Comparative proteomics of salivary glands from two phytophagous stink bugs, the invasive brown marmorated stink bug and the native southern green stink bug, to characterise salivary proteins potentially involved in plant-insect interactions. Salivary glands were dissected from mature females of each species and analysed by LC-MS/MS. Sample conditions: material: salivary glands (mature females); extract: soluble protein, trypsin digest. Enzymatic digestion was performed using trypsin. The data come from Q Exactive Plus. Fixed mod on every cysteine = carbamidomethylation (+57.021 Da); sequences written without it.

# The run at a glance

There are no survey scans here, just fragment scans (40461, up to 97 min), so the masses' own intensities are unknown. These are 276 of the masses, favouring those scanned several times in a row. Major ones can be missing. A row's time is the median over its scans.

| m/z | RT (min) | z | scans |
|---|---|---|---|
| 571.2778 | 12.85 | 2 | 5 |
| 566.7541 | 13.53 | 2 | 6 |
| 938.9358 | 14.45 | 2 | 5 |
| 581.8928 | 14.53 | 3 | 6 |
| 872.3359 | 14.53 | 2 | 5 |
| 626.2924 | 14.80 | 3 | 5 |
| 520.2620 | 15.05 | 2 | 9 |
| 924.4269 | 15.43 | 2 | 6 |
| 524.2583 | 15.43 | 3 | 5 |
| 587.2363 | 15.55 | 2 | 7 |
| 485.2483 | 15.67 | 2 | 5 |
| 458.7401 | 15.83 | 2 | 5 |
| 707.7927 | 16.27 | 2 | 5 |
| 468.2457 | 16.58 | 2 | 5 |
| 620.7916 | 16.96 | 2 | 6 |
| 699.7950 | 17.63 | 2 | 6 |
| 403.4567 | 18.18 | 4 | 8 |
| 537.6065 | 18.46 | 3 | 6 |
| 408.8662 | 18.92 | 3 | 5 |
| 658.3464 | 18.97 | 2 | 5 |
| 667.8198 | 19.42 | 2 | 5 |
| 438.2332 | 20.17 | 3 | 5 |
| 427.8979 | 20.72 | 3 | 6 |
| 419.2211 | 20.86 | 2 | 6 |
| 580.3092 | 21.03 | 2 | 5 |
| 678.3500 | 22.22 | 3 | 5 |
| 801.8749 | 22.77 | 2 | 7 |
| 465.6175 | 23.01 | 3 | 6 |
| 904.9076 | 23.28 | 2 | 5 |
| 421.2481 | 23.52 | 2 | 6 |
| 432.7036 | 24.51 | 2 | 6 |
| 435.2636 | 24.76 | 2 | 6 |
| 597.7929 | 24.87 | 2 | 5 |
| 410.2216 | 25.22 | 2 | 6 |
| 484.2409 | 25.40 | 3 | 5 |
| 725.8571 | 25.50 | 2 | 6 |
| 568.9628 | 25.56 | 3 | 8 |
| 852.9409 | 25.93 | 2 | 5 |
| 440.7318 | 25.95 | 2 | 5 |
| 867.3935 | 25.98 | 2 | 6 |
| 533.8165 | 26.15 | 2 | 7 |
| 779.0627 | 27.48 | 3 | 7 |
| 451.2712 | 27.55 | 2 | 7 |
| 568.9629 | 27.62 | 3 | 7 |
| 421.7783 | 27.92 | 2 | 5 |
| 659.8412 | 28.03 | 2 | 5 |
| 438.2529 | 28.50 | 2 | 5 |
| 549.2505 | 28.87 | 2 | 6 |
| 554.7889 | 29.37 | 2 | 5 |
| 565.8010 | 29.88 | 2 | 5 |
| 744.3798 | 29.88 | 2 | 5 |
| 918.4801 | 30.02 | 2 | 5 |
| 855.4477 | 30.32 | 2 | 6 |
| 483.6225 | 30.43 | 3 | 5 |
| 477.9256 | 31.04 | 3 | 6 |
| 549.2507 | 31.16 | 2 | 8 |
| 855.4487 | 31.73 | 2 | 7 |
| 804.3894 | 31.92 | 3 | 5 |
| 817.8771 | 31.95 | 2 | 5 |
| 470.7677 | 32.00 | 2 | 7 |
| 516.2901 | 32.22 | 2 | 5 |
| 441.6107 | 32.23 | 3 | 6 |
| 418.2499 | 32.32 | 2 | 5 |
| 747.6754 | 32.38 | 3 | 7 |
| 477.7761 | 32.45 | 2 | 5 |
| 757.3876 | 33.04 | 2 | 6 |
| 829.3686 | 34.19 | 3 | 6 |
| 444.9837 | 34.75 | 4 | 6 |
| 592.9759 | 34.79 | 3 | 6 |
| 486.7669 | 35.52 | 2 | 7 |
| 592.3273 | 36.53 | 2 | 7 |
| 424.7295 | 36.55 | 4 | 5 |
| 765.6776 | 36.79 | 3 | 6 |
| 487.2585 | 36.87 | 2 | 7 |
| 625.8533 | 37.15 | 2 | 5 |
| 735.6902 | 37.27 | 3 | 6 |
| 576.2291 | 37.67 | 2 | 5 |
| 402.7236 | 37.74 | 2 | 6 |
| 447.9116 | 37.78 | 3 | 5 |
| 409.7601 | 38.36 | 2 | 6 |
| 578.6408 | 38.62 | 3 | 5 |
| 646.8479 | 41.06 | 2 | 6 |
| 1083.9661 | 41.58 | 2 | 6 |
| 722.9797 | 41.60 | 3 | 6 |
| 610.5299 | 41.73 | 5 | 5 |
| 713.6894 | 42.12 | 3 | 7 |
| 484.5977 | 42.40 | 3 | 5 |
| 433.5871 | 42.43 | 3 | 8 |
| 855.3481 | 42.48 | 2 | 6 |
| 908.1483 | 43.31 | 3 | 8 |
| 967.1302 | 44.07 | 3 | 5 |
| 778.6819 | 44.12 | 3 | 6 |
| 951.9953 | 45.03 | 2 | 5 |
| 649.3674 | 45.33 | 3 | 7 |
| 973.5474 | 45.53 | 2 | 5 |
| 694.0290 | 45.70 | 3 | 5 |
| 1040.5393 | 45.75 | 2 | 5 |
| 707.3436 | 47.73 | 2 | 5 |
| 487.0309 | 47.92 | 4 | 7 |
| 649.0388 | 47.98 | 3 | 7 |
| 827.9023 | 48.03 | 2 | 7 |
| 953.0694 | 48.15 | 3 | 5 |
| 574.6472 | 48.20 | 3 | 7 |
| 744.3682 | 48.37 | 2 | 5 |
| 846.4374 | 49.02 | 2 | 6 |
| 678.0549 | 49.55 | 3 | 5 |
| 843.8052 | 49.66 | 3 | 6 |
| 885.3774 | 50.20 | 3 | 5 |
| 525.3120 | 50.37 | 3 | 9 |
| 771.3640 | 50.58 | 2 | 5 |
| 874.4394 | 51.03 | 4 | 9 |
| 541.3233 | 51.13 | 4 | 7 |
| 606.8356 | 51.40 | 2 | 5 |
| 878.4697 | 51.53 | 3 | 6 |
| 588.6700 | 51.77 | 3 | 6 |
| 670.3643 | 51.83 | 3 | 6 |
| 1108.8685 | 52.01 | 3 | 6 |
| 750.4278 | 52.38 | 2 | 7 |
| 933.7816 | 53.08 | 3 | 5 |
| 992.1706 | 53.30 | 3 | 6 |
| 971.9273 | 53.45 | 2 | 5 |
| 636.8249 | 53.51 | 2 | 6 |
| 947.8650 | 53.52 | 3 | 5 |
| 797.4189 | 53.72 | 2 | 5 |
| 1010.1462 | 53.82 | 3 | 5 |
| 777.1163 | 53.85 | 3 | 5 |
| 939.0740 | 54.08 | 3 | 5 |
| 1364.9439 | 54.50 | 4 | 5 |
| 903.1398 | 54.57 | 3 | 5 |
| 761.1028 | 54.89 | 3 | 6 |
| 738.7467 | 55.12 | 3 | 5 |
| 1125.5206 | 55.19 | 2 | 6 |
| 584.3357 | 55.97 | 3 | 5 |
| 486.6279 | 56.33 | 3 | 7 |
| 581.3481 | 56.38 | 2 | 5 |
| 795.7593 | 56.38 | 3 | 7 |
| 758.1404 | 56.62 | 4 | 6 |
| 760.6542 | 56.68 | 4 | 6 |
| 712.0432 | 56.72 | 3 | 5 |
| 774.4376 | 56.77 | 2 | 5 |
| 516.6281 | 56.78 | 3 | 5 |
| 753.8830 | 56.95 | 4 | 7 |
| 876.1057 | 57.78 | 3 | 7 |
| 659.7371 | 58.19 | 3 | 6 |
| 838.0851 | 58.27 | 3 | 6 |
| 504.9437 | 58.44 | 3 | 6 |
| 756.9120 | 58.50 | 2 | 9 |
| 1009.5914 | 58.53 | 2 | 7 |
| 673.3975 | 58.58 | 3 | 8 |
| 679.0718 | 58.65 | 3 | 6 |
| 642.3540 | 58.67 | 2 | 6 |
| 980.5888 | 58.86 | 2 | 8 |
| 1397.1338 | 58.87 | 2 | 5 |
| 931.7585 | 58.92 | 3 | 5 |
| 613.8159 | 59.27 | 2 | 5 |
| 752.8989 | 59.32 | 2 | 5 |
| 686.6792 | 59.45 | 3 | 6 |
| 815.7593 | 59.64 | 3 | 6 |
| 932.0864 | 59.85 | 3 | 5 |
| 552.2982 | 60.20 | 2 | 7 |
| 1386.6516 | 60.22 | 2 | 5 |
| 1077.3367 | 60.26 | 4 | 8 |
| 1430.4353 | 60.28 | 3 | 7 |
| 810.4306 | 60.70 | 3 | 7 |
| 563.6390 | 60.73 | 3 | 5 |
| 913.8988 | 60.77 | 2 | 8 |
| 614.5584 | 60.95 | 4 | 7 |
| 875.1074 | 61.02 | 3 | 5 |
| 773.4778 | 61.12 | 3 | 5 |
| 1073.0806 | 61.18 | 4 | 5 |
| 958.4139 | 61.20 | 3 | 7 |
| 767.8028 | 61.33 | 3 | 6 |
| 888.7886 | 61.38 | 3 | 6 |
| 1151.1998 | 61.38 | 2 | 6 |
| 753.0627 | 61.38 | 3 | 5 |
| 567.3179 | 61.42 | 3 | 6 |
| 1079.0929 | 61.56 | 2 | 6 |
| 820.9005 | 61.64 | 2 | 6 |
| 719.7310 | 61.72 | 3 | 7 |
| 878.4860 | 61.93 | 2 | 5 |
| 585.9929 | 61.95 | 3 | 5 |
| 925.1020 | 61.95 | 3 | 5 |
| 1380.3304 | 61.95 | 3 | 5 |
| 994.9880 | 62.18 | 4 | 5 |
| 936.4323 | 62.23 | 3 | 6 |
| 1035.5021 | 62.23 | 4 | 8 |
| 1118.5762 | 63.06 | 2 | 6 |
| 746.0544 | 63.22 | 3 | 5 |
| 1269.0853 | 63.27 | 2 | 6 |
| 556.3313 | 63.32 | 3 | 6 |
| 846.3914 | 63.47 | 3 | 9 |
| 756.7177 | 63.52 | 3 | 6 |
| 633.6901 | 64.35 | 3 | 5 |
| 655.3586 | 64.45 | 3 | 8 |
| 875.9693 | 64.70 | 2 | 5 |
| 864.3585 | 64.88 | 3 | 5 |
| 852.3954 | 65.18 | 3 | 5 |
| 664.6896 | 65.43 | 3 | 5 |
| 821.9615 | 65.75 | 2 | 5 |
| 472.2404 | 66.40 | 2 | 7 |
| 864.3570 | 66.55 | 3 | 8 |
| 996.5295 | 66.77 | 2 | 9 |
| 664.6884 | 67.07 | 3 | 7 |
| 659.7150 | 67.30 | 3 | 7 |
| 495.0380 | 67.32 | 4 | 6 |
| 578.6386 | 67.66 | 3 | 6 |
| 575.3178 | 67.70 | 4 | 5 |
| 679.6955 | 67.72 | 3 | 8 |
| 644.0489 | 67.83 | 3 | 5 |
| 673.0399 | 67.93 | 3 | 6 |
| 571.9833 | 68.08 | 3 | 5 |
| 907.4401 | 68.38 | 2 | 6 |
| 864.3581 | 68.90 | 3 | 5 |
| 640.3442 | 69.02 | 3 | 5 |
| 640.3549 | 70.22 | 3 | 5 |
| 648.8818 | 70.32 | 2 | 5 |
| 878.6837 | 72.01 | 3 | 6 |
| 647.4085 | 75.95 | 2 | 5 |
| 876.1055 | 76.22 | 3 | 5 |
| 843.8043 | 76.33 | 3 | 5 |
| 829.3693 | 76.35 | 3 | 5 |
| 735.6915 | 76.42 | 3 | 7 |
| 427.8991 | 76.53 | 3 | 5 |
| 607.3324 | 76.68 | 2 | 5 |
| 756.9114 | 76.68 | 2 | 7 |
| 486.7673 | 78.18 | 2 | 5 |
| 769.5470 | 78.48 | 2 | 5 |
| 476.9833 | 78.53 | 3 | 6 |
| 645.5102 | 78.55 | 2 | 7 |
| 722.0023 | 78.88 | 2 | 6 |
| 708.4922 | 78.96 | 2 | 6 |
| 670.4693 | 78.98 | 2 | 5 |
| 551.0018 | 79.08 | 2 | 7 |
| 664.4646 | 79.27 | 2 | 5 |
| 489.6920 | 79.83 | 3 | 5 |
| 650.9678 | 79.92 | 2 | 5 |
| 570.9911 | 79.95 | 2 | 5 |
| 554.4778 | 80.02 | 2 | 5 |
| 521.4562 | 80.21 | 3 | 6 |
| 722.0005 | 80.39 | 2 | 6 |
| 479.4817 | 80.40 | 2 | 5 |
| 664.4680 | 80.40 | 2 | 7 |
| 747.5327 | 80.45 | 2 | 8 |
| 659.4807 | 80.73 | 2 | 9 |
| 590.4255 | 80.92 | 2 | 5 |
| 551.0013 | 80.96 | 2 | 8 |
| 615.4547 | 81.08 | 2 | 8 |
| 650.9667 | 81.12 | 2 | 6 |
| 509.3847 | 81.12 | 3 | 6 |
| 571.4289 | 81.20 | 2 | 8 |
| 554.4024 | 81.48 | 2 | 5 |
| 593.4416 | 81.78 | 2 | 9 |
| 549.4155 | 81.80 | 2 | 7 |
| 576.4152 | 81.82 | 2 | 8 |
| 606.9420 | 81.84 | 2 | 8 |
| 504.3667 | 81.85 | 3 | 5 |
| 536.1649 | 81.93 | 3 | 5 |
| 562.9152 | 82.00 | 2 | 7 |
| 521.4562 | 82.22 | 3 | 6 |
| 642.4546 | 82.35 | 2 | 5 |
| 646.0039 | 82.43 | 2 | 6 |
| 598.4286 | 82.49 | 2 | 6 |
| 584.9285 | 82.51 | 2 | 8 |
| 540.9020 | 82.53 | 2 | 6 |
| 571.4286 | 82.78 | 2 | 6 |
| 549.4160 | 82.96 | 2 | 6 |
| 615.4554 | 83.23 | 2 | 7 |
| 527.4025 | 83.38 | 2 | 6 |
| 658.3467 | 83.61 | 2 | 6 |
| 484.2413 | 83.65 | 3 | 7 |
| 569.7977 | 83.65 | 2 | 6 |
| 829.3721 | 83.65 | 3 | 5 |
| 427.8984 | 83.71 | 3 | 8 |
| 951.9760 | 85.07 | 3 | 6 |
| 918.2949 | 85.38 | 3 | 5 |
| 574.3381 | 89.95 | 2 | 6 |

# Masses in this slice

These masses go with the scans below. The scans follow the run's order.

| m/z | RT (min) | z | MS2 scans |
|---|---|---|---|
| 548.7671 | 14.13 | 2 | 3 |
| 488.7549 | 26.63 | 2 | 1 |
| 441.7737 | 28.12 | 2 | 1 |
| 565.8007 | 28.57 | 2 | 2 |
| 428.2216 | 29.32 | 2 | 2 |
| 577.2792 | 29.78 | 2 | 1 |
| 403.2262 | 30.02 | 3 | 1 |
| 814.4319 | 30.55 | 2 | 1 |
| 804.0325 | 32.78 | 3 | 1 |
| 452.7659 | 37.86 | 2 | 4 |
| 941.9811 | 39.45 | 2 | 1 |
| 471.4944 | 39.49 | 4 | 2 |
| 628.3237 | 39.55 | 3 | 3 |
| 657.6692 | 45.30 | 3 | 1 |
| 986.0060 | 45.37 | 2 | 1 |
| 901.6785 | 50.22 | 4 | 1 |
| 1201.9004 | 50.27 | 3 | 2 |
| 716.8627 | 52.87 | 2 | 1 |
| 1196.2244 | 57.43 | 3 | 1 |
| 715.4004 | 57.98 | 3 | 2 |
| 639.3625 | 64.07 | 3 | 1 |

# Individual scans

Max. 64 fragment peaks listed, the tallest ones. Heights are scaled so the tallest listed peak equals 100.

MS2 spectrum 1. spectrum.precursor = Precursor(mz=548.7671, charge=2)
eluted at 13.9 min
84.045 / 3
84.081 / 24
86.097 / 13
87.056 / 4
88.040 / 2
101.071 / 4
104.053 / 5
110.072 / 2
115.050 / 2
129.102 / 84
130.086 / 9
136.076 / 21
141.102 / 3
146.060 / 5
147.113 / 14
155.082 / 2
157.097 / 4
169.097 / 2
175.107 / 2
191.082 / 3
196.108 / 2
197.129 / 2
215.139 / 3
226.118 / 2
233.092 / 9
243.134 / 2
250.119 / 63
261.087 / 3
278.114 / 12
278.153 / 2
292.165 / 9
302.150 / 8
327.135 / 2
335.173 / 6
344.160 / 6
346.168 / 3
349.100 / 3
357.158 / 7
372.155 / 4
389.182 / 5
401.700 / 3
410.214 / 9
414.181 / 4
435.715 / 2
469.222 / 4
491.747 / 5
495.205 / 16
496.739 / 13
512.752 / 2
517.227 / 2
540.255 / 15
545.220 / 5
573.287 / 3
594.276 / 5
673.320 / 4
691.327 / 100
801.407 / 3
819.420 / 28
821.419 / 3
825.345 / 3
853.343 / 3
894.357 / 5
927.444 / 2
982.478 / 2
Top candidate: YNPKGMMQK
Confidence: very weak, 35%
Ion assignments: 84.045 (Imm-Q-NH3) | 84.081 (Imm-K-NH3) | 87.056 (Imm-N) | 101.071 (Imm-Q) | 104.053 (Imm-M) | 129.102 (y1-H2O) | 130.086 (y1-NH3) | 136.076 (Imm-Y) | 147.113 (y1) | 250.119 (a2) | 261.087 (b2-NH3) | 278.114 (b2) | 346.168 (b6 2+) | 357.158 (b3-H2O) | 389.182 (y3-NH3) | 401.700 (y7-NH3 2+) | 410.214 (y7 2+) | 540.255 (precursor-NH3 2+) | 594.276 (y5) | 673.320 (b6-H2O) | 691.327 (b6) | 819.420 (y7)

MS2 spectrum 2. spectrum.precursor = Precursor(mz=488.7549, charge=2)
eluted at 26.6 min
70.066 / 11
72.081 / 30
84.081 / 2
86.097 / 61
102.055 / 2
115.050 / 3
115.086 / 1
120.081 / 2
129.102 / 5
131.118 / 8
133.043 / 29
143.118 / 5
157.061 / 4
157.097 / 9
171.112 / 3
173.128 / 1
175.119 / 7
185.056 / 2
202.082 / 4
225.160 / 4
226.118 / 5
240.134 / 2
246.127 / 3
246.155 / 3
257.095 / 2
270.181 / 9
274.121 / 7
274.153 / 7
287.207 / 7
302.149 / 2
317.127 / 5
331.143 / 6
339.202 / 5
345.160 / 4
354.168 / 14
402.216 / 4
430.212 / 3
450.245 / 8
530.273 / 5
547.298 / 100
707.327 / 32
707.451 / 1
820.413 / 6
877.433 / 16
Top candidate: VGLCPGFAR
Confidence: very strong, 99%
Ion assignments: 70.066 (Imm-P) | 72.081 (Imm-V) | 86.097 (Imm-L/I) | 120.081 (Imm-F) | 129.102 (a2) | 133.043 (Imm-C(cam)) | 143.118 (int. GL-CO) | 157.097 (b2) | 171.112 (int. GL) | 175.119 (y1) | 246.127 (int. LC-CO) | 246.155 (y2) | 270.181 (b3) | 274.121 (int. LC) | 274.153 (y5 2+) | 302.149 (int. PGF) | 331.143 (int. GLC) | 354.168 (y6 2+) | 402.216 (a4) | 430.212 (b4) | 450.245 (y4) | 530.273 (y5-NH3) | 547.298 (y5) | 707.327 (y6) | 820.413 (y7) | 877.433 (y8)

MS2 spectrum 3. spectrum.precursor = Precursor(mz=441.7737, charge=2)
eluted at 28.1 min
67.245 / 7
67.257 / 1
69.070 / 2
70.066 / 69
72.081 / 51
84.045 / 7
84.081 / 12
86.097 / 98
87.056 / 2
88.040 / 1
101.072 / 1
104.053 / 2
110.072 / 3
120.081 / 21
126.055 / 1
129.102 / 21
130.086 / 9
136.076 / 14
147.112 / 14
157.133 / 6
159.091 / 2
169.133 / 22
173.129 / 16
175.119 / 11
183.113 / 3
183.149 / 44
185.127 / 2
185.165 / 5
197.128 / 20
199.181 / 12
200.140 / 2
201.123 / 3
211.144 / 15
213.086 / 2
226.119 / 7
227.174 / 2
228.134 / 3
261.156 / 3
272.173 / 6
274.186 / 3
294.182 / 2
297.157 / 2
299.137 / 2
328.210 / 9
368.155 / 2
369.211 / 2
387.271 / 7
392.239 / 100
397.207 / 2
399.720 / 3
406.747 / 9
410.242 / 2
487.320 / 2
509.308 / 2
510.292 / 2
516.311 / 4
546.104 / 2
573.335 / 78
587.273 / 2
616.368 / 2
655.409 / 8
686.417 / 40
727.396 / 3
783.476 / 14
Top candidate: VPIGELVR
Confidence: very strong, 99%
Ion assignments: 70.066 (Imm-P) | 72.081 (Imm-V) | 84.045 (Imm-E-H2O) | 86.097 (Imm-L/I) | 169.133 (a2) | 175.119 (y1) | 183.149 (int. PI-CO) | 197.128 (b2) | 211.144 (int. PI) | 274.186 (y2) | 387.271 (y3) | 392.239 (y7 2+) | 397.207 (int. PIGE) | 510.292 (int. PIGEL) | 516.311 (y4) | 573.335 (y5) | 686.417 (y6) | 783.476 (y7)

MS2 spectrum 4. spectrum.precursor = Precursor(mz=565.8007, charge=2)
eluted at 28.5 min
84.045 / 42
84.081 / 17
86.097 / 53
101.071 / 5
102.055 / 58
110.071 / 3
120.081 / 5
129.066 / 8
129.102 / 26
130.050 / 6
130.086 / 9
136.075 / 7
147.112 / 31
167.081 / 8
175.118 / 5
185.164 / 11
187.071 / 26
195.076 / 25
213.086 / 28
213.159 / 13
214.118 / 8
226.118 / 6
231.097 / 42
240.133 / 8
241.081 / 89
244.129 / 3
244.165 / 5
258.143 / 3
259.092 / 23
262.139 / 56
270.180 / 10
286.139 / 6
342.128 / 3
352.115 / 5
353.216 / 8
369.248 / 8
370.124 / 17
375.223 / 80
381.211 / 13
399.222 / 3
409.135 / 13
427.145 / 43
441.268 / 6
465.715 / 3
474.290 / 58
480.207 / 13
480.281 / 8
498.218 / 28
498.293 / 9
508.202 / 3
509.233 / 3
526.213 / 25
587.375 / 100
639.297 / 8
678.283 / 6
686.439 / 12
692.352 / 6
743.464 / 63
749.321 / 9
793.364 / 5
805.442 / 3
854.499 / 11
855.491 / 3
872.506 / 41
Top candidate: EEEGVLVLDK
Confidence: very strong, 99%
Ion assignments: 84.045 (Imm-E-H2O) | 84.081 (Imm-K-NH3) | 86.097 (Imm-L/I) | 102.055 (a1) | 129.102 (y1-H2O) | 130.086 (y1-NH3) | 147.112 (y1) | 185.164 (int. VL-CO) | 187.071 (int. EG) | 213.159 (int. VL) | 231.097 (a2) | 241.081 (b2-H2O) | 244.129 (y2-H2O) | 259.092 (b2) | 262.139 (y2) | 270.180 (int. GVL) | 286.139 (int. EGV) | 369.248 (int. GVLV) | 370.124 (b3-H2O) | 375.223 (y3) | 399.222 (int. EGVL) | 427.145 (b4-H2O) | 441.268 (int. LVLD) | 474.290 (y4) | 526.213 (b5-H2O) | 587.375 (y5) | 639.297 (b6-H2O) | 686.439 (y6) | 743.464 (y7) | 854.499 (y8-H2O) | 872.506 (y8)

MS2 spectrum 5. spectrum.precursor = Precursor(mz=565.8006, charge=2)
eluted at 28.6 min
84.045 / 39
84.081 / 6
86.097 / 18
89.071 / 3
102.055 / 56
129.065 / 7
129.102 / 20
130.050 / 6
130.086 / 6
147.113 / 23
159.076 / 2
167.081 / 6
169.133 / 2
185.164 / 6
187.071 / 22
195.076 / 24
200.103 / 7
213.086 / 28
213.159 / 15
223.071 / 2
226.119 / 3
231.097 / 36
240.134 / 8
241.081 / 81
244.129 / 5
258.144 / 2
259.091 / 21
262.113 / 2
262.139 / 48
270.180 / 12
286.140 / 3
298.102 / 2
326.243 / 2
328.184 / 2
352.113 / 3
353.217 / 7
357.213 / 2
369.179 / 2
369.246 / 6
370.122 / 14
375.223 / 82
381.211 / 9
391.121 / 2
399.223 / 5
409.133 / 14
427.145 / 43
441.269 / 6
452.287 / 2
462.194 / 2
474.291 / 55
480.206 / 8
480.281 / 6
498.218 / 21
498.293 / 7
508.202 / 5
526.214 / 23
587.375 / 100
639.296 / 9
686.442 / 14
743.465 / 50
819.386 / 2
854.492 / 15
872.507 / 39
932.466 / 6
The same precursor as scan 4 and at about the same time. Recurring here: scan 4's y1, y2, y3, y4, y5, y6, y7 and y8.
Top candidate: EEEGVLVLDK
Confidence: very strong, 99%
Ion assignments: 84.045 (Imm-E-H2O) | 84.081 (Imm-K-NH3) | 86.097 (Imm-L/I) | 102.055 (a1) | 129.102 (y1-H2O) | 130.086 (y1-NH3) | 147.113 (y1) | 159.076 (int. EG-CO) | 185.164 (int. VL-CO) | 187.071 (int. EG) | 213.159 (int. VL) | 231.097 (a2) | 241.081 (b2-H2O) | 244.129 (y2-H2O) | 259.091 (b2) | 262.139 (y2) | 270.180 (int. GVL) | 286.140 (int. EGV) | 326.243 (int. LVL) | 328.184 (int. VLD) | 357.213 (y3-H2O) | 369.246 (int. GVLV) | 370.122 (b3-H2O) | 375.223 (y3) | 399.223 (int. EGVL) | 427.145 (b4-H2O) | 441.269 (int. LVLD) | 474.291 (y4) | 526.214 (b5-H2O) | 587.375 (y5) | 639.296 (b6-H2O) | 686.442 (y6) | 743.465 (y7) | 854.492 (y8-H2O) | 872.507 (y8)

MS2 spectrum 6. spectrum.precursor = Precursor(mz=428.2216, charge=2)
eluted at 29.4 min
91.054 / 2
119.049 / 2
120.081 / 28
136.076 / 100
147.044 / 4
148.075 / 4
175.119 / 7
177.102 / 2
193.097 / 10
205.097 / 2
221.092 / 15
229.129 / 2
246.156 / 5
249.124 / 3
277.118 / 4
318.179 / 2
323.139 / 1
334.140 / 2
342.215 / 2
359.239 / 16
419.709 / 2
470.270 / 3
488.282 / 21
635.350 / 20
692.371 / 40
Top candidate: YGFELAR
Confidence: very strong, 99%
Ion assignments: 120.081 (Imm-F) | 136.076 (Imm-Y) | 175.119 (y1) | 177.102 (int. GF-CO) | 193.097 (a2) | 205.097 (int. GF) | 221.092 (b2) | 229.129 (y2-NH3) | 246.156 (y2) | 249.124 (int. FE-CO) | 277.118 (int. FE) | 318.179 (y5 2+) | 334.140 (int. GFE) | 342.215 (y3-NH3) | 359.239 (y3) | 419.709 (precursor-NH3 2+) | 470.270 (y4-H2O) | 488.282 (y4) | 635.350 (y5) | 692.371 (y6)

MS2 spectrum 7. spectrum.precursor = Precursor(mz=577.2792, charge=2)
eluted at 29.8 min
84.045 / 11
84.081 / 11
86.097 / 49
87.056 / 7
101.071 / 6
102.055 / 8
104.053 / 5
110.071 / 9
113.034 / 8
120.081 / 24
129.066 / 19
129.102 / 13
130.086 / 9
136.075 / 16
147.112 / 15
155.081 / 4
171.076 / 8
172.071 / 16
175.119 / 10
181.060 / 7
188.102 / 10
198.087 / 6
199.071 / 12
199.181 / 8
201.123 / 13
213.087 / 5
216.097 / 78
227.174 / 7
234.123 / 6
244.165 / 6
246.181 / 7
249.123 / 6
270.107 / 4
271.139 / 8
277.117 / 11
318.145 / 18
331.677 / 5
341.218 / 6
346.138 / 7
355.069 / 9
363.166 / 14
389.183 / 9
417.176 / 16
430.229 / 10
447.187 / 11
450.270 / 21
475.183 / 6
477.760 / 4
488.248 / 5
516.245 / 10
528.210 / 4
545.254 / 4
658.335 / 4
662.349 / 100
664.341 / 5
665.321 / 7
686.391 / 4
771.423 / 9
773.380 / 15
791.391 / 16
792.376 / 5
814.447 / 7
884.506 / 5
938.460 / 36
Top candidate: TNFEPDGFVK
Confidence: very strong, 99%
Ion assignments: 84.045 (Imm-E-H2O) | 84.081 (Imm-K-NH3) | 87.056 (Imm-N) | 102.055 (Imm-E) | 120.081 (Imm-F) | 129.102 (y1-H2O) | 130.086 (y1-NH3) | 147.112 (y1) | 188.102 (a2) | 198.087 (b2-H2O) | 199.071 (b2-NH3) | 213.087 (int. PD) | 216.097 (b2) | 246.181 (y2) | 249.123 (int. FE-CO) | 270.107 (int. PDG) | 277.117 (int. FE) | 331.677 (y6 2+) | 346.138 (b3-NH3) | 363.166 (b3) | 417.176 (int. PDGF) | 450.270 (y4) | 475.183 (b4-NH3) | 516.245 (int. PDGFV) | 662.349 (y6) | 773.380 (y7-H2O) | 791.391 (y7) | 938.460 (y8)

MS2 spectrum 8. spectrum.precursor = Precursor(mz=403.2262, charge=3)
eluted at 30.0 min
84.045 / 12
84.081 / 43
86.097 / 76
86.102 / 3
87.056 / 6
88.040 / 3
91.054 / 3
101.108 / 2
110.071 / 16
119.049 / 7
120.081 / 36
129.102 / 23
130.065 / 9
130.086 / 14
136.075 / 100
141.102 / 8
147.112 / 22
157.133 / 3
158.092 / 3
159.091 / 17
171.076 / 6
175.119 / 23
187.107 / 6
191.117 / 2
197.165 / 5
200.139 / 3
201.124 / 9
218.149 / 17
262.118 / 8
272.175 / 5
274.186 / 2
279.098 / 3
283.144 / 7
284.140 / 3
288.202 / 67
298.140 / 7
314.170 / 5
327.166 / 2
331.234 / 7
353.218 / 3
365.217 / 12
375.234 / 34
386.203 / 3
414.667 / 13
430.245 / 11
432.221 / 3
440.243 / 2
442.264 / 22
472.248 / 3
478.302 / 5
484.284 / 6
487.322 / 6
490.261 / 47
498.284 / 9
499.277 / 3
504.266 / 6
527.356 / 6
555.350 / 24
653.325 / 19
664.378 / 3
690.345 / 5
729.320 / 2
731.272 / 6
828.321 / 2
Top candidate: KLEALYDSLR
Confidence: strong, 90%
Ion assignments: 84.045 (Imm-E-H2O) | 84.081 (Imm-K-NH3) | 86.097 (Imm-L/I) | 88.040 (Imm-D) | 101.108 (a1) | 136.075 (Imm-Y) | 158.092 (y1-NH3) | 175.119 (y1) | 201.124 (int. SL) | 279.098 (int. YD) | 288.202 (y2) | 314.170 (int. LEA) | 327.166 (y5 2+) | 353.218 (b3-H2O) | 375.234 (y3) | 442.264 (b4) | 472.248 (y4-H2O) | 490.261 (y4) | 527.356 (a5) | 555.350 (b5) | 653.325 (y5)

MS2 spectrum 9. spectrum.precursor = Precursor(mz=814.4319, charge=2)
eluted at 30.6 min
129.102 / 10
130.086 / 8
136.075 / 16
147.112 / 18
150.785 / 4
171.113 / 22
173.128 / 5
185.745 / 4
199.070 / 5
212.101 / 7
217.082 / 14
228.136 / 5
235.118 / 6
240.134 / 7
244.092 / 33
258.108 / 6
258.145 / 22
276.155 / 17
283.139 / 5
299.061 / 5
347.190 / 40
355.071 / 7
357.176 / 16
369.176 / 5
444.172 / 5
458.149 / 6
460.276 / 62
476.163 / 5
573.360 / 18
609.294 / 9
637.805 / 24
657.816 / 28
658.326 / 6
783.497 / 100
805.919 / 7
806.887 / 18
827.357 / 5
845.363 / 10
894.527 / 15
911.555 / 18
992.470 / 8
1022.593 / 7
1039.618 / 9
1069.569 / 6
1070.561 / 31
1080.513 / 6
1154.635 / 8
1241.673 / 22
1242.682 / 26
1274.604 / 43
Top candidate: IGSESDQQPLILAEK
Confidence: very strong, 99%
Ion assignments: 129.102 (y1-H2O) | 130.086 (y1-NH3) | 147.112 (y1) | 171.113 (b2) | 199.070 (int. SE-H2O) | 217.082 (int. SE) | 240.134 (b3-H2O) | 244.092 (int. DQ) | 258.145 (b3) | 276.155 (y2) | 347.190 (y3) | 369.176 (b4-H2O) | 460.276 (y4) | 573.360 (y5) | 783.497 (y7) | 805.919 (precursor-NH3 2+) | 827.357 (b8-H2O) | 845.363 (b8) | 894.527 (y8-NH3) | 911.555 (y8) | 1022.593 (y9-NH3) | 1039.618 (y9) | 1154.635 (y10) | 1241.673 (y11) | 1242.682 (y11 isotope)

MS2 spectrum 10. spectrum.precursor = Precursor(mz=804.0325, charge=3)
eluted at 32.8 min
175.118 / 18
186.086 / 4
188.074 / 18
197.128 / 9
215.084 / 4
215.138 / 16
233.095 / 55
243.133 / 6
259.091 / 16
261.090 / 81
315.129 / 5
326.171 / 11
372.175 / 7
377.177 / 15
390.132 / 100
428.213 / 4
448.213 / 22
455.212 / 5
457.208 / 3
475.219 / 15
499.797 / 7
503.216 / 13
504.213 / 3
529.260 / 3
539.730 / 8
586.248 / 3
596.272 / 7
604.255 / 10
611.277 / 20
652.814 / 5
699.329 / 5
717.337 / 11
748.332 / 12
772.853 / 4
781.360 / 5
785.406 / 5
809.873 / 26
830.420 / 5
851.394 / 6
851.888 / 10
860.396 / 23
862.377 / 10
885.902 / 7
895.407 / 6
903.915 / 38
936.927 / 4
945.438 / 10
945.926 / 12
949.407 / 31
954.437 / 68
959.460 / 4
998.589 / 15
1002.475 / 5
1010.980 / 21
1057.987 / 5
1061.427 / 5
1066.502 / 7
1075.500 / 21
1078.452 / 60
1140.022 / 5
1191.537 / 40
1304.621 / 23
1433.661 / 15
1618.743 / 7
Top candidate: MEEITSTGQELIESNHYASDR
Confidence: very strong, 99%
Ion assignments: 175.118 (y1) | 186.086 (int. GQ) | 197.128 (int. IT-H2O) | 215.138 (int. IT) | 233.095 (a2) | 243.133 (int. EI) | 259.091 (int. EE) | 261.090 (b2) | 315.129 (int. GQE) | 372.175 (int. EEI) | 377.177 (y3) | 390.132 (b3) | 428.213 (int. GQEL) | 448.213 (y4) | 475.219 (a4) | 503.216 (b4) | 539.730 (y9 2+) | 586.248 (b5-H2O) | 596.272 (y10 2+) | 611.277 (y5) | 652.814 (y11 2+) | 717.337 (y12 2+) | 748.332 (y6) | 772.853 (y13-NH3 2+) | 781.360 (y13 2+) | 809.873 (y14 2+) | 851.394 (y15-H2O 2+) | 851.888 (y15-NH3 2+) | 860.396 (y15 2+) | 862.377 (y7) | 895.407 (y16-NH3 2+) | 903.915 (y16 2+) | 945.438 (y17-H2O 2+) | 945.926 (y17-NH3 2+) | 949.407 (y8) | 954.437 (y17 2+) | 1002.475 (y18-NH3 2+) | 1010.980 (y18 2+) | 1061.427 (y9-NH3) | 1066.502 (y19-H2O 2+) | 1075.500 (y19 2+) | 1078.452 (y9) | 1140.022 (y20 2+) | 1191.537 (y10) | 1304.621 (y11) | 1433.661 (y12) | 1618.743 (y14)

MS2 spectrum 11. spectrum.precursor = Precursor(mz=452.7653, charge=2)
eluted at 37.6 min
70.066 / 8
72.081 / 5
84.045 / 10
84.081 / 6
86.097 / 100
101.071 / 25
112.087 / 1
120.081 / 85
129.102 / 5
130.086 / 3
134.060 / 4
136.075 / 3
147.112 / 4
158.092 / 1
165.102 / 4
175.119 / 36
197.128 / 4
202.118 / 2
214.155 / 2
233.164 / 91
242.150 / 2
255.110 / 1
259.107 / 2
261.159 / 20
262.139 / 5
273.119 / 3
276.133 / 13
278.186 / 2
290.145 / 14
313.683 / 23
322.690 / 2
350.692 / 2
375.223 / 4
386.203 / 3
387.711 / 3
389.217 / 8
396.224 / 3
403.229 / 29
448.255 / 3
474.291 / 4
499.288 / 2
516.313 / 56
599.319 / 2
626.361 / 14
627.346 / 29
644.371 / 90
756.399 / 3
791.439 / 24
Top candidate: LFQILDR
Confidence: weak, 50%
Close rivals: LFQLLDR (weak, 50%)
The I/L forms fit the peaks equally well.
Ion assignments, assuming the first: 84.045 (Imm-Q-NH3) | 86.097 (Imm-L/I) | 101.071 (Imm-Q) | 112.087 (Imm-R-NH3) | 120.081 (Imm-F) | 158.092 (y1-NH3) | 175.119 (y1) | 214.155 (int. QI-CO) | 233.164 (a2) | 242.150 (int. QI) | 261.159 (b2) | 273.119 (y2-NH3) | 276.133 (int. FQ) | 290.145 (y2) | 313.683 (y5-H2O 2+) | 322.690 (y5 2+) | 386.203 (y3-NH3) | 387.711 (y6-NH3 2+) | 389.217 (b3) | 396.224 (y6 2+) | 403.229 (y3) | 499.288 (y4-NH3) | 516.313 (y4) | 626.361 (y5-H2O) | 627.346 (y5-NH3) | 644.371 (y5) | 791.439 (y6)

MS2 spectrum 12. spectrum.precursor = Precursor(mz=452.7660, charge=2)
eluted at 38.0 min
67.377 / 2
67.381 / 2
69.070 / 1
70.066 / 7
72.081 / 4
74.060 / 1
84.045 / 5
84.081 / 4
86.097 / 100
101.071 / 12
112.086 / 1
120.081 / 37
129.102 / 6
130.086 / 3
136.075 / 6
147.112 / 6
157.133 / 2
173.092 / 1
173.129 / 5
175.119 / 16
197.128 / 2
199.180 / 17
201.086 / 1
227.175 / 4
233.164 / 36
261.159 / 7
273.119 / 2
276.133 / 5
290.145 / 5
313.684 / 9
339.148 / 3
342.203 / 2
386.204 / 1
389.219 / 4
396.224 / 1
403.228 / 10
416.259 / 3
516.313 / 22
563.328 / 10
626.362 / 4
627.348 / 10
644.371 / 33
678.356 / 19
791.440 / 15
Top candidate: LFQILDR
Confidence: weak, 50%
Close rivals: LFQLLDR (weak, 50%)
The I/L forms fit the peaks equally well.
Ion assignments, assuming the first: 84.045 (Imm-Q-NH3) | 86.097 (Imm-L/I) | 101.071 (Imm-Q) | 112.086 (Imm-R-NH3) | 120.081 (Imm-F) | 175.119 (y1) | 199.180 (int. IL-CO) | 227.175 (int. IL) | 233.164 (a2) | 261.159 (b2) | 273.119 (y2-NH3) | 276.133 (int. FQ) | 290.145 (y2) | 313.684 (y5-H2O 2+) | 342.203 (int. ILD) | 386.204 (y3-NH3) | 389.219 (b3) | 396.224 (y6 2+) | 403.228 (y3) | 516.313 (y4) | 626.362 (y5-H2O) | 627.348 (y5-NH3) | 644.371 (y5) | 791.440 (y6)

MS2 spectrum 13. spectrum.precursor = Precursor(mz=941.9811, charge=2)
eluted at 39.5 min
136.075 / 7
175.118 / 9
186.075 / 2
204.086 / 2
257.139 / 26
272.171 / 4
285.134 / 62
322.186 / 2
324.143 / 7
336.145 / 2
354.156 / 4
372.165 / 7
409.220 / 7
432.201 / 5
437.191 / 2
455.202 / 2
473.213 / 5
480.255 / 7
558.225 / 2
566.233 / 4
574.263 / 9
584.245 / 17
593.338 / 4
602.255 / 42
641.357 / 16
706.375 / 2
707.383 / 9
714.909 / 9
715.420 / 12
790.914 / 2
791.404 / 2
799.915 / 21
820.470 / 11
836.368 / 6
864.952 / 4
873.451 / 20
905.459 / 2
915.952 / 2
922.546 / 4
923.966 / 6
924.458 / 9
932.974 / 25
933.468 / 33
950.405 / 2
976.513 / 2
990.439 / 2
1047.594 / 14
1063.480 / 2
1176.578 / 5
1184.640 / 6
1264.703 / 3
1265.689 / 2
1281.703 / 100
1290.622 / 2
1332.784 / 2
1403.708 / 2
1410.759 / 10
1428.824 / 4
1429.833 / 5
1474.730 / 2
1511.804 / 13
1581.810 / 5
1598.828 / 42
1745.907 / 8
Top candidate: HFSTEPHNLLNLASFR
Confidence: very strong, 99%
Ion assignments: 175.118 (y1) | 257.139 (a2) | 285.134 (b2) | 322.186 (y2) | 354.156 (b3-H2O) | 372.165 (b3) | 409.220 (y3) | 455.202 (b4-H2O) | 473.213 (b4) | 480.255 (y4) | 574.263 (a5) | 584.245 (b5-H2O) | 593.338 (y5) | 602.255 (b5) | 641.357 (y11 2+) | 707.383 (y6) | 790.914 (y14-H2O 2+) | 791.404 (y14-NH3 2+) | 799.915 (y14 2+) | 820.470 (y7) | 836.368 (b7) | 873.451 (y15 2+) | 932.974 (precursor-H2O 2+) | 933.468 (precursor-NH3 2+) | 950.405 (b8) | 1047.594 (y9) | 1176.578 (b10) | 1184.640 (y10) | 1281.703 (y11) | 1290.622 (b11) | 1403.708 (b12) | 1410.759 (y12) | 1474.730 (b13) | 1511.804 (y13) | 1581.810 (y14-NH3) | 1598.828 (y14) | 1745.907 (y15)

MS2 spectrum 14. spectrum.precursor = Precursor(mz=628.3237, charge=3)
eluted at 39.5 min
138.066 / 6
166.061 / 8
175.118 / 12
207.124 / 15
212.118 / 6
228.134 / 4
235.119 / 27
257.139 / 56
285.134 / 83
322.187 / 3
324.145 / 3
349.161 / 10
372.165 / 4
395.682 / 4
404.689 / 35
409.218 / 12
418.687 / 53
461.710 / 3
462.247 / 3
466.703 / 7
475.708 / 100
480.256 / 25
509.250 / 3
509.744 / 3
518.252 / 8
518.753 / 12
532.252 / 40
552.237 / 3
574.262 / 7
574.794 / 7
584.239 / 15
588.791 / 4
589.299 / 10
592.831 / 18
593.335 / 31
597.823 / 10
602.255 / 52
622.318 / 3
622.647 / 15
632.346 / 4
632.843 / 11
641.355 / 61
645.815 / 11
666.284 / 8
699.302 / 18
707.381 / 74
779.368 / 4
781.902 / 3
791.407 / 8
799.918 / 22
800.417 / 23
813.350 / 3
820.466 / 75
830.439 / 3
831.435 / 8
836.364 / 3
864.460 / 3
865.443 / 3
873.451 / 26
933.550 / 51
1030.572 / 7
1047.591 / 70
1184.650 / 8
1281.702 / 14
The same neutral mass as scan 13, in a different charge state and at about the same time. Shared peaks include scan 13's y6, y7, y9, y10, y11, y11 2+, y14 2+ and y15 2+.
Top candidate: HFSTEPHNLLNLASFR
Confidence: very strong, 99%
Ion assignments: 175.118 (y1) | 207.124 (int. PH-CO) | 228.134 (int. NL) | 235.119 (int. PH) | 257.139 (a2) | 285.134 (b2) | 322.187 (y2) | 349.161 (int. PHN) | 372.165 (b3) | 409.218 (y3) | 418.687 (b7 2+) | 462.247 (y4-H2O) | 466.703 (b8-H2O 2+) | 475.708 (b8 2+) | 480.256 (y4) | 532.252 (b9 2+) | 574.262 (a5) | 584.239 (b5-H2O) | 588.791 (b10 2+) | 592.831 (y10 2+) | 593.335 (y5) | 602.255 (b5) | 622.318 (precursor-H2O 3+) | 622.647 (precursor-NH3 3+) | 632.346 (y11-H2O 2+) | 632.843 (y11-NH3 2+) | 641.355 (y11 2+) | 645.815 (b11 2+) | 699.302 (b6) | 707.381 (y6) | 791.407 (y14-NH3 2+) | 799.918 (y14 2+) | 800.417 (y14 2+ isotope) | 820.466 (y7) | 836.364 (b7) | 873.451 (y15 2+) | 933.550 (y8) | 1030.572 (y9-NH3) | 1047.591 (y9) | 1184.650 (y10) | 1281.702 (y11)

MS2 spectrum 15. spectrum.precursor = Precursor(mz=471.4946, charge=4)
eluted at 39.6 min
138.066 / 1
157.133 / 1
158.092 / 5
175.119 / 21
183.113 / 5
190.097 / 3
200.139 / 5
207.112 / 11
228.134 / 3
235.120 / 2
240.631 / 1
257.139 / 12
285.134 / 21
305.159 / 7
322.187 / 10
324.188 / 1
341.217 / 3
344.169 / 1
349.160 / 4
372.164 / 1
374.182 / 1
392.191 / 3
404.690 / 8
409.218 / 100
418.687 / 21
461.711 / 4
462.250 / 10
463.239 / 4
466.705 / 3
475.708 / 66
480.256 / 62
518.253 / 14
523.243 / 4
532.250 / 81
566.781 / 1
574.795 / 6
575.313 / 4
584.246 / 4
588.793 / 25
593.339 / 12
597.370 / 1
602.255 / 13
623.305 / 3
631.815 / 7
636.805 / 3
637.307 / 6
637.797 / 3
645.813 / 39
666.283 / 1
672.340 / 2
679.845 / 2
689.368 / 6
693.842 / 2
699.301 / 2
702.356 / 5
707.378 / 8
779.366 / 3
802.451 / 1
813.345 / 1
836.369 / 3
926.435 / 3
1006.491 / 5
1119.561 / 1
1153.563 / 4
Same neutral mass as scan 14, in a different charge state and at about the same time. Shared peaks include scan 14's b10 2+, b11 2+, y1, y2, y3, y4, y5 and y6.
Top candidate: HFSTEPHNLLNLASFR
Confidence: very strong, 99%
Ion assignments: 158.092 (y1-NH3) | 175.119 (y1) | 200.139 (int. NL-CO) | 228.134 (int. NL) | 235.120 (int. PH) | 240.631 (y4 2+) | 257.139 (a2) | 285.134 (b2) | 305.159 (y2-NH3) | 322.187 (y2) | 341.217 (int. NLL) | 344.169 (a3) | 349.160 (int. PHN) | 372.164 (b3) | 392.191 (y3-NH3) | 409.218 (y3) | 418.687 (b7 2+) | 462.250 (y4-H2O) | 466.705 (b8-H2O 2+) | 475.708 (b8 2+) | 480.256 (y4) | 523.243 (b9-H2O 2+) | 532.250 (b9 2+) | 584.246 (b5-H2O) | 588.793 (b10 2+) | 593.339 (y5) | 602.255 (b5) | 636.805 (b11-H2O 2+) | 637.307 (b11-NH3 2+) | 645.813 (b11 2+) | 689.368 (y6-H2O) | 693.842 (b12-NH3 2+) | 699.301 (b6) | 702.356 (b12 2+) | 707.378 (y6) | 802.451 (y7-H2O) | 836.369 (b7)

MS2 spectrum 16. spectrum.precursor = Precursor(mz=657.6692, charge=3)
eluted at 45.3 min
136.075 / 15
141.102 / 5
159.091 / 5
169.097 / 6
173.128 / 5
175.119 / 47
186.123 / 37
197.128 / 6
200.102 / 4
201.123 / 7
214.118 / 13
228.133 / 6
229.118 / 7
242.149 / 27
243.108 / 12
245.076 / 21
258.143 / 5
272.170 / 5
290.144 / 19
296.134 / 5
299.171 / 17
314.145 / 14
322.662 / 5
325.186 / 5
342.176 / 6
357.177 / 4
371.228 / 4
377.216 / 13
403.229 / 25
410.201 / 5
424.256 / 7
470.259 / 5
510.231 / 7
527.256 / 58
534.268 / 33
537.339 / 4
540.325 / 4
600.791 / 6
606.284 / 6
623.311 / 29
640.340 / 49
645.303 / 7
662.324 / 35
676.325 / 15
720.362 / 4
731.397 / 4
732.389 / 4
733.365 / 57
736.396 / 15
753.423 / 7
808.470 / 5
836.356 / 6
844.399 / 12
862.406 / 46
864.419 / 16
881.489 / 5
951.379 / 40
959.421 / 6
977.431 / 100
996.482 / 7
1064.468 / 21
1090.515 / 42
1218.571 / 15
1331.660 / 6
Top candidate: NVQNAILQIDEAQMLDR
Confidence: very strong, 99%
Ion assignments: 175.119 (y1) | 186.123 (a2) | 200.102 (int. AQ) | 201.123 (int. ID-CO) | 214.118 (b2) | 228.133 (int. VQ) | 229.118 (int. ID) | 242.149 (int. LQ) | 243.108 (int. QN) | 245.076 (int. DE) | 290.144 (y2) | 299.171 (int. NAI) | 314.145 (int. QNA) | 322.662 (y5-H2O 2+) | 342.176 (b3) | 357.177 (int. QID) | 403.229 (y3) | 470.259 (int. LQID) | 510.231 (b5-NH3) | 527.256 (b5) | 534.268 (y4) | 600.791 (y10-H2O 2+) | 623.311 (b6-NH3) | 640.340 (b6) | 645.303 (y5-NH3) | 662.324 (y5) | 733.365 (y6) | 736.396 (b7-NH3) | 753.423 (b7) | 844.399 (y7-H2O) | 862.406 (y7) | 881.489 (b8) | 959.421 (y8-H2O) | 977.431 (y8) | 1090.515 (y9) | 1218.571 (y10) | 1331.660 (y11)

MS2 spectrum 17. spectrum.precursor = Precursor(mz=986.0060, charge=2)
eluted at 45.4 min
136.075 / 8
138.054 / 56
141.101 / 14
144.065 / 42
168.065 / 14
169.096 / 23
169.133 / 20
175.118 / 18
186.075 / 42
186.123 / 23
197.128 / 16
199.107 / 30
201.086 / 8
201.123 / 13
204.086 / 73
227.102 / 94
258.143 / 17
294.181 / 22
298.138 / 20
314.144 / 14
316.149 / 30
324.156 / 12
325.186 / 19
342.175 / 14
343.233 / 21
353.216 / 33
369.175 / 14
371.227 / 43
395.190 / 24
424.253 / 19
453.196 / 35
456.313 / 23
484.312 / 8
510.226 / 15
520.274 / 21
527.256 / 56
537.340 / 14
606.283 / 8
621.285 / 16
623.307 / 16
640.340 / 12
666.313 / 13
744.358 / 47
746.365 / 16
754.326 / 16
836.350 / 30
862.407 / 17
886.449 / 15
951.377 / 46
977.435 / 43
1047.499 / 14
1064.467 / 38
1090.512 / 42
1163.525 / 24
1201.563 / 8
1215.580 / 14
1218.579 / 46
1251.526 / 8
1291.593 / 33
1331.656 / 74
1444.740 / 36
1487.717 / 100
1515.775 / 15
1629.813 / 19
The same neutral mass as scan 16, at another charge and at about the same time. Recurring here: scan 16's b5, b6, y1, y7, y8, y9, y10 and y11.
Top candidate: NVQNAILQIDEAQMLDR
Confidence: very strong, 99%
Ion assignments: 175.118 (y1) | 186.123 (a2) | 314.144 (int. QNA) | 342.175 (b3) | 510.226 (b5-NH3) | 527.256 (b5) | 623.307 (b6-NH3) | 640.340 (b6) | 862.407 (y7) | 977.435 (y8) | 1090.512 (y9) | 1201.563 (y10-NH3) | 1218.579 (y10) | 1331.656 (y11) | 1444.740 (y12) | 1515.775 (y13) | 1629.813 (y14)

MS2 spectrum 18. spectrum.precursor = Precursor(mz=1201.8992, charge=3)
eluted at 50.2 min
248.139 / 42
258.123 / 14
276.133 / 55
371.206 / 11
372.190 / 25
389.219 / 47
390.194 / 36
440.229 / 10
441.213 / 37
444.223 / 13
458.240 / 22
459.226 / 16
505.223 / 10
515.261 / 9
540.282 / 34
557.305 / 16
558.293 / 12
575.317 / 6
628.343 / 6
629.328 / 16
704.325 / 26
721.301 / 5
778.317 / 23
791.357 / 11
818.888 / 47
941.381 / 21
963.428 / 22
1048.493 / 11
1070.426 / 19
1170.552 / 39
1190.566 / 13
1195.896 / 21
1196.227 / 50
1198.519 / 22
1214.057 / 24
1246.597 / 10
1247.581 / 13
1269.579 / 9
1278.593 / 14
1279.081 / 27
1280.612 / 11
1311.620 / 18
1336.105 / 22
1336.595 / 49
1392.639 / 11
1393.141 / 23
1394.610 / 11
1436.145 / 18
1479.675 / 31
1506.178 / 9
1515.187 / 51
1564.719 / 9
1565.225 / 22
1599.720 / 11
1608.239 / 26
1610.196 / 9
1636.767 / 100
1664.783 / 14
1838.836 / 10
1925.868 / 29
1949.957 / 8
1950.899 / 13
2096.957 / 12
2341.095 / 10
Top candidate: QFISVASSIDESPFGISSDPEVLKEYGSEDGEGK
Confidence: very strong, 99%
Ion assignments: 248.139 (a2) | 258.123 (b2-H2O) | 276.133 (b2) | 371.206 (b3-H2O) | 372.190 (b3-NH3) | 389.219 (b3) | 390.194 (y4) | 458.240 (b4-H2O) | 459.226 (b4-NH3) | 505.223 (y5) | 557.305 (b5-H2O) | 558.293 (b5-NH3) | 575.317 (b5) | 628.343 (b6-H2O) | 629.328 (b6-NH3) | 721.301 (y7) | 778.317 (y8) | 818.888 (y15 2+) | 941.381 (y9) | 963.428 (y18 2+) | 1048.493 (y20 2+) | 1070.426 (y10) | 1170.552 (y22 2+) | 1195.896 (precursor-H2O 3+) | 1196.227 (precursor-NH3 3+) | 1198.519 (y11) | 1214.057 (y23 2+) | 1246.597 (b12-H2O) | 1247.581 (b12-NH3) | 1269.579 (y24-H2O 2+) | 1278.593 (y24 2+) | 1311.620 (y12) | 1336.105 (y25 2+) | 1336.595 (y25 2+ isotope) | 1392.639 (y26 2+) | 1393.141 (y26 2+ isotope) | 1436.145 (y27 2+) | 1479.675 (y28 2+) | 1506.178 (y29-H2O 2+) | 1515.187 (y29 2+) | 1564.719 (y30 2+) | 1565.225 (y30 2+ isotope) | 1599.720 (y31-NH3 2+) | 1608.239 (y31 2+) | 1636.767 (y15) | 1664.783 (y32 2+) | 1838.836 (y17) | 1925.868 (y18) | 1950.899 (b19-NH3)

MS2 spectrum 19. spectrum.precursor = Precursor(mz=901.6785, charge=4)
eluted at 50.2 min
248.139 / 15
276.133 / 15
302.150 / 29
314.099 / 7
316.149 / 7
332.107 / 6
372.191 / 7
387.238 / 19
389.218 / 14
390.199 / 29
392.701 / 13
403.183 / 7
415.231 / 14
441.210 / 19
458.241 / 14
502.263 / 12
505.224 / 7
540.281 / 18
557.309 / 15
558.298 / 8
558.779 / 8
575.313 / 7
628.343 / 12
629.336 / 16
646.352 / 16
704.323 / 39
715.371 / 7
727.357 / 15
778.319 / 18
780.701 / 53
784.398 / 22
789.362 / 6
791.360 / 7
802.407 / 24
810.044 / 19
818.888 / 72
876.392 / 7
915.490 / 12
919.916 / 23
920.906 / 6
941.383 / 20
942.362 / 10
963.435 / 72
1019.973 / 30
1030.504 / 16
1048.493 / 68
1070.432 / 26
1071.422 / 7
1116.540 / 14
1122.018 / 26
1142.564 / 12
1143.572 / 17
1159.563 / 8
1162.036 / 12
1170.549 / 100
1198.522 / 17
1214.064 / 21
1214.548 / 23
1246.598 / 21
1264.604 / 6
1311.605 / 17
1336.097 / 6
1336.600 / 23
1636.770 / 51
Same neutral mass as scan 18, in a different charge state and at about the same time. Shared peaks include scan 18's y12, y15, y15 2+, y18 2+, y20 2+, y22 2+, y23 2+ and y25 2+.
Top candidate: QFISVASSIDESPFGISSDPEVLKEYGSEDGEGK
Confidence: very strong, 99%
Ion assignments: 248.139 (a2) | 276.133 (b2) | 302.150 (int. PFG) | 314.099 (int. DES-H2O) | 316.149 (y3-NH3) | 332.107 (int. DES) | 372.191 (b3-NH3) | 389.218 (b3) | 390.199 (y4) | 403.183 (int. SSID) | 415.231 (int. PFGI) | 458.241 (b4-H2O) | 502.263 (int. PFGIS) | 505.224 (y5) | 557.309 (b5-H2O) | 558.298 (b5-NH3) | 575.313 (b5) | 628.343 (b6-H2O) | 629.336 (b6-NH3) | 646.352 (b6) | 715.371 (b7-H2O) | 778.319 (y8) | 780.701 (y22 3+) | 802.407 (b8-H2O) | 818.888 (y15 2+) | 876.392 (y16 2+) | 915.490 (b9-H2O) | 919.916 (y17 2+) | 941.383 (y9) | 963.435 (y18 2+) | 1019.973 (y19 2+) | 1048.493 (y20 2+) | 1070.432 (y10) | 1122.018 (y21 2+) | 1159.563 (b11-H2O) | 1162.036 (y22-NH3 2+) | 1170.549 (y22 2+) | 1198.522 (y11) | 1214.064 (y23 2+) | 1246.598 (b12-H2O) | 1264.604 (b12) | 1311.605 (y12) | 1336.097 (y25 2+) | 1636.770 (y15)

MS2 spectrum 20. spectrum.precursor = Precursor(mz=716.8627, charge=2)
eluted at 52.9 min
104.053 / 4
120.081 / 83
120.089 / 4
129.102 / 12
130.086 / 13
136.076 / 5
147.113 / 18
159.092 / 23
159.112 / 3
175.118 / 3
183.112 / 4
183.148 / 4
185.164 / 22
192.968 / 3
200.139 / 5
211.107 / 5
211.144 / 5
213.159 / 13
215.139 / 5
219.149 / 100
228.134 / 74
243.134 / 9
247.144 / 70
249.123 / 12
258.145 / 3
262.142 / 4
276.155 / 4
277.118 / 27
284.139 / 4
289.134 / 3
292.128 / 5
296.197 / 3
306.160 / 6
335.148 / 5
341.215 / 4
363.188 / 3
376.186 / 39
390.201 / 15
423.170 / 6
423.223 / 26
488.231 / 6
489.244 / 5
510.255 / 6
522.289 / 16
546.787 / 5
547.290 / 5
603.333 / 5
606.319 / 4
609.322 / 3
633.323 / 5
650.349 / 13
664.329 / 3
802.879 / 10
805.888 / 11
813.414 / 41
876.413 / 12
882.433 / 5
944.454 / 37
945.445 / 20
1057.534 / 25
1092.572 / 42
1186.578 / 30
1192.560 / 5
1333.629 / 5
Top candidate: VFELMYQVFEK
Confidence: strong, 85%
Close rivals: VFEIMYQVFEK (very weak, 15%)
The I/L forms fit the peaks equally well.
Ion assignments, assuming the first: 104.053 (Imm-M) | 120.081 (Imm-F) | 129.102 (y1-H2O) | 130.086 (y1-NH3) | 136.076 (Imm-Y) | 147.113 (y1) | 200.139 (int. QV-CO) | 215.139 (int. EL-CO) | 219.149 (a2) | 228.134 (int. QV) | 243.134 (int. EL) | 247.144 (b2) | 249.123 (int. FE-CO) | 258.145 (y2-H2O) | 276.155 (y2) | 277.118 (int. FE) | 292.128 (int. YQ) | 376.186 (b3) | 390.201 (int. FEL) | 423.170 (int. MYQ) | 423.223 (y3) | 522.289 (y4) | 633.323 (y5-NH3) | 650.349 (y5) | 813.414 (y6) | 944.454 (y7) | 1057.534 (y8) | 1186.578 (y9)

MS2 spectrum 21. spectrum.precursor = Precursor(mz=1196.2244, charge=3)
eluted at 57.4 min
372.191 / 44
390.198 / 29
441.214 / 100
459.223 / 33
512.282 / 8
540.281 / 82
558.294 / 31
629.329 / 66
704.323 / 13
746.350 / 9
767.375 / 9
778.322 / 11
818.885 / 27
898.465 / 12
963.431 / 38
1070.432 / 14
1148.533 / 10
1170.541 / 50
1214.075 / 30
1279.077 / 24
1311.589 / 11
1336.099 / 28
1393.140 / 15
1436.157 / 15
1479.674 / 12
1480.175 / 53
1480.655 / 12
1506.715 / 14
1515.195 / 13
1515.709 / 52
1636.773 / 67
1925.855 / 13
Relative to scan 18, this peptide measures about 17.02 Da lighter. Shared peaks include that scan's y18, y18 2+, y22 2+, y23 2+, y25 2+, y27 2+, y28 2+ and y29 2+. Shifted by that mass: that scan's b3 to 372.191, b5 to 558.294.
Top candidate: [-17.0265]-QFISVASSIDESPFGISSDPEVLKEYGSEDGEGK
Confidence: strong, 90%
Ion assignments: 372.191 (b3) | 390.198 (y4) | 441.214 (b4-H2O) | 459.223 (b4) | 540.281 (b5-H2O) | 558.294 (b5) | 629.329 (b6) | 778.322 (y8) | 818.885 (y15 2+) | 898.465 (b9-H2O) | 963.431 (y18 2+) | 1070.432 (y10) | 1170.541 (y22 2+) | 1214.075 (y23 2+) | 1311.589 (y12) | 1336.099 (y25 2+) | 1436.157 (y27 2+) | 1479.674 (y28 2+) | 1515.195 (y29 2+) | 1636.773 (y15) | 1925.855 (y18)

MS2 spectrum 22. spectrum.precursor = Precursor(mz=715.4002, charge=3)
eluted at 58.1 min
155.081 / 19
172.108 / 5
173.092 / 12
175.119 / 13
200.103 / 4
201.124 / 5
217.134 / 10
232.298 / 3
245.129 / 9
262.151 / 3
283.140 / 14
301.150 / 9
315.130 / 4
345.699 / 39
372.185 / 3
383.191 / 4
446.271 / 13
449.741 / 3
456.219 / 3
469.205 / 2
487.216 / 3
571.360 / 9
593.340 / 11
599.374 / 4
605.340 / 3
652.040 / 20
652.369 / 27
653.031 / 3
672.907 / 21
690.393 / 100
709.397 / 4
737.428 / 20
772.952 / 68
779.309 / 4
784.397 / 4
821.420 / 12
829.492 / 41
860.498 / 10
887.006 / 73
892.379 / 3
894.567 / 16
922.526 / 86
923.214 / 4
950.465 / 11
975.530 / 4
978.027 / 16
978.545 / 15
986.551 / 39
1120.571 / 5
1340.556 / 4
Top candidate: ATQADIAEFFRPIIPVSIR
Confidence: very strong, 99%
Ion assignments: 155.081 (b2-H2O) | 172.108 (int. QA-CO) | 173.092 (b2) | 175.119 (y1) | 200.103 (int. QA) | 201.124 (int. SI) | 283.140 (b3-H2O) | 301.150 (b3) | 315.130 (int. QAD) | 372.185 (b4) | 469.205 (b5-H2O) | 487.216 (b5) | 571.360 (y5) | 599.374 (y10 2+) | 672.907 (y11 2+) | 709.397 (precursor-H2O 3+) | 737.428 (y12 2+) | 772.952 (y13 2+) | 829.492 (y14 2+) | 887.006 (y15 2+) | 894.567 (y8) | 922.526 (y16 2+) | 978.027 (y17-NH3 2+) | 986.551 (y17 2+)

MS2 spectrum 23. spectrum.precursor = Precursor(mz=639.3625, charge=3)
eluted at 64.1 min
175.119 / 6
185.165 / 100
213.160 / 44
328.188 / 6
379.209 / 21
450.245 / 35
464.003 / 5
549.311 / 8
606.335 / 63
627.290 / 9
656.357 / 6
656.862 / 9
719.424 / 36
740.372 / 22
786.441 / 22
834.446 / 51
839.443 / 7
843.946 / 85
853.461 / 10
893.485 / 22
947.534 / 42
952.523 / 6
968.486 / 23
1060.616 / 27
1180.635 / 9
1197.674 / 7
Top candidate: IVEFLNHLIDIGVAGFR picked at isotope +3
Confidence: very strong, 99%
Ion assignments: 175.119 (y1) | 185.165 (a2) | 213.160 (b2) | 379.209 (y3) | 450.245 (y4) | 549.311 (y5) | 606.335 (y6) | 656.357 (y12 2+) | 656.862 (y12 2+ isotope) | 719.424 (y7) | 786.441 (y14 2+) | 834.446 (y8) | 853.461 (b7) | 947.534 (y9) | 1060.616 (y10) | 1180.635 (y11-NH3) | 1197.674 (y11)

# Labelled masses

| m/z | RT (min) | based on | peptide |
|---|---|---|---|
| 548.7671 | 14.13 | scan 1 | YNPKGMMQK (only a guess) |
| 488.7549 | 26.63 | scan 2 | VGLCPGFAR |
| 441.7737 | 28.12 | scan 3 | VPIGELVR |
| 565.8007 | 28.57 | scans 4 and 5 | EEEGVLVLDK |
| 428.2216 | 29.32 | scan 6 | YGFELAR |
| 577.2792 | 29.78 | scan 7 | TNFEPDGFVK |
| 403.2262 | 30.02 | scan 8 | KLEALYDSLR |
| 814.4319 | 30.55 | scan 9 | IGSESDQQPLILAEK |
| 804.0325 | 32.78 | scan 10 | MEEITSTGQELIESNHYASDR |
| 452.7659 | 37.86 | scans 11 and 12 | LFQILDR (I or L uncertain) |
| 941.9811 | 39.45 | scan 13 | HFSTEPHNLLNLASFR |
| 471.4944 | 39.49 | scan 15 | HFSTEPHNLLNLASFR |
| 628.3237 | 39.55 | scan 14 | HFSTEPHNLLNLASFR |
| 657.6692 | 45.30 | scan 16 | NVQNAILQIDEAQMLDR |
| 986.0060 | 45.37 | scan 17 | NVQNAILQIDEAQMLDR |
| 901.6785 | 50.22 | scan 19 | QFISVASSIDESPFGISSDPEVLKEYGSEDGEGK |
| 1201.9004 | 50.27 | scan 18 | QFISVASSIDESPFGISSDPEVLKEYGSEDGEGK |
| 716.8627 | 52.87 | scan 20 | VFELMYQVFEK |
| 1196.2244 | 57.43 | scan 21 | [-17.0265]-QFISVASSIDESPFGISSDPEVLKEYGSEDGEGK |
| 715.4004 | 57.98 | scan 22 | ATQADIAEFFRPIIPVSIR |
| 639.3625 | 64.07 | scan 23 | IVEFLNHLIDIGVAGFR picked at isotope +3 |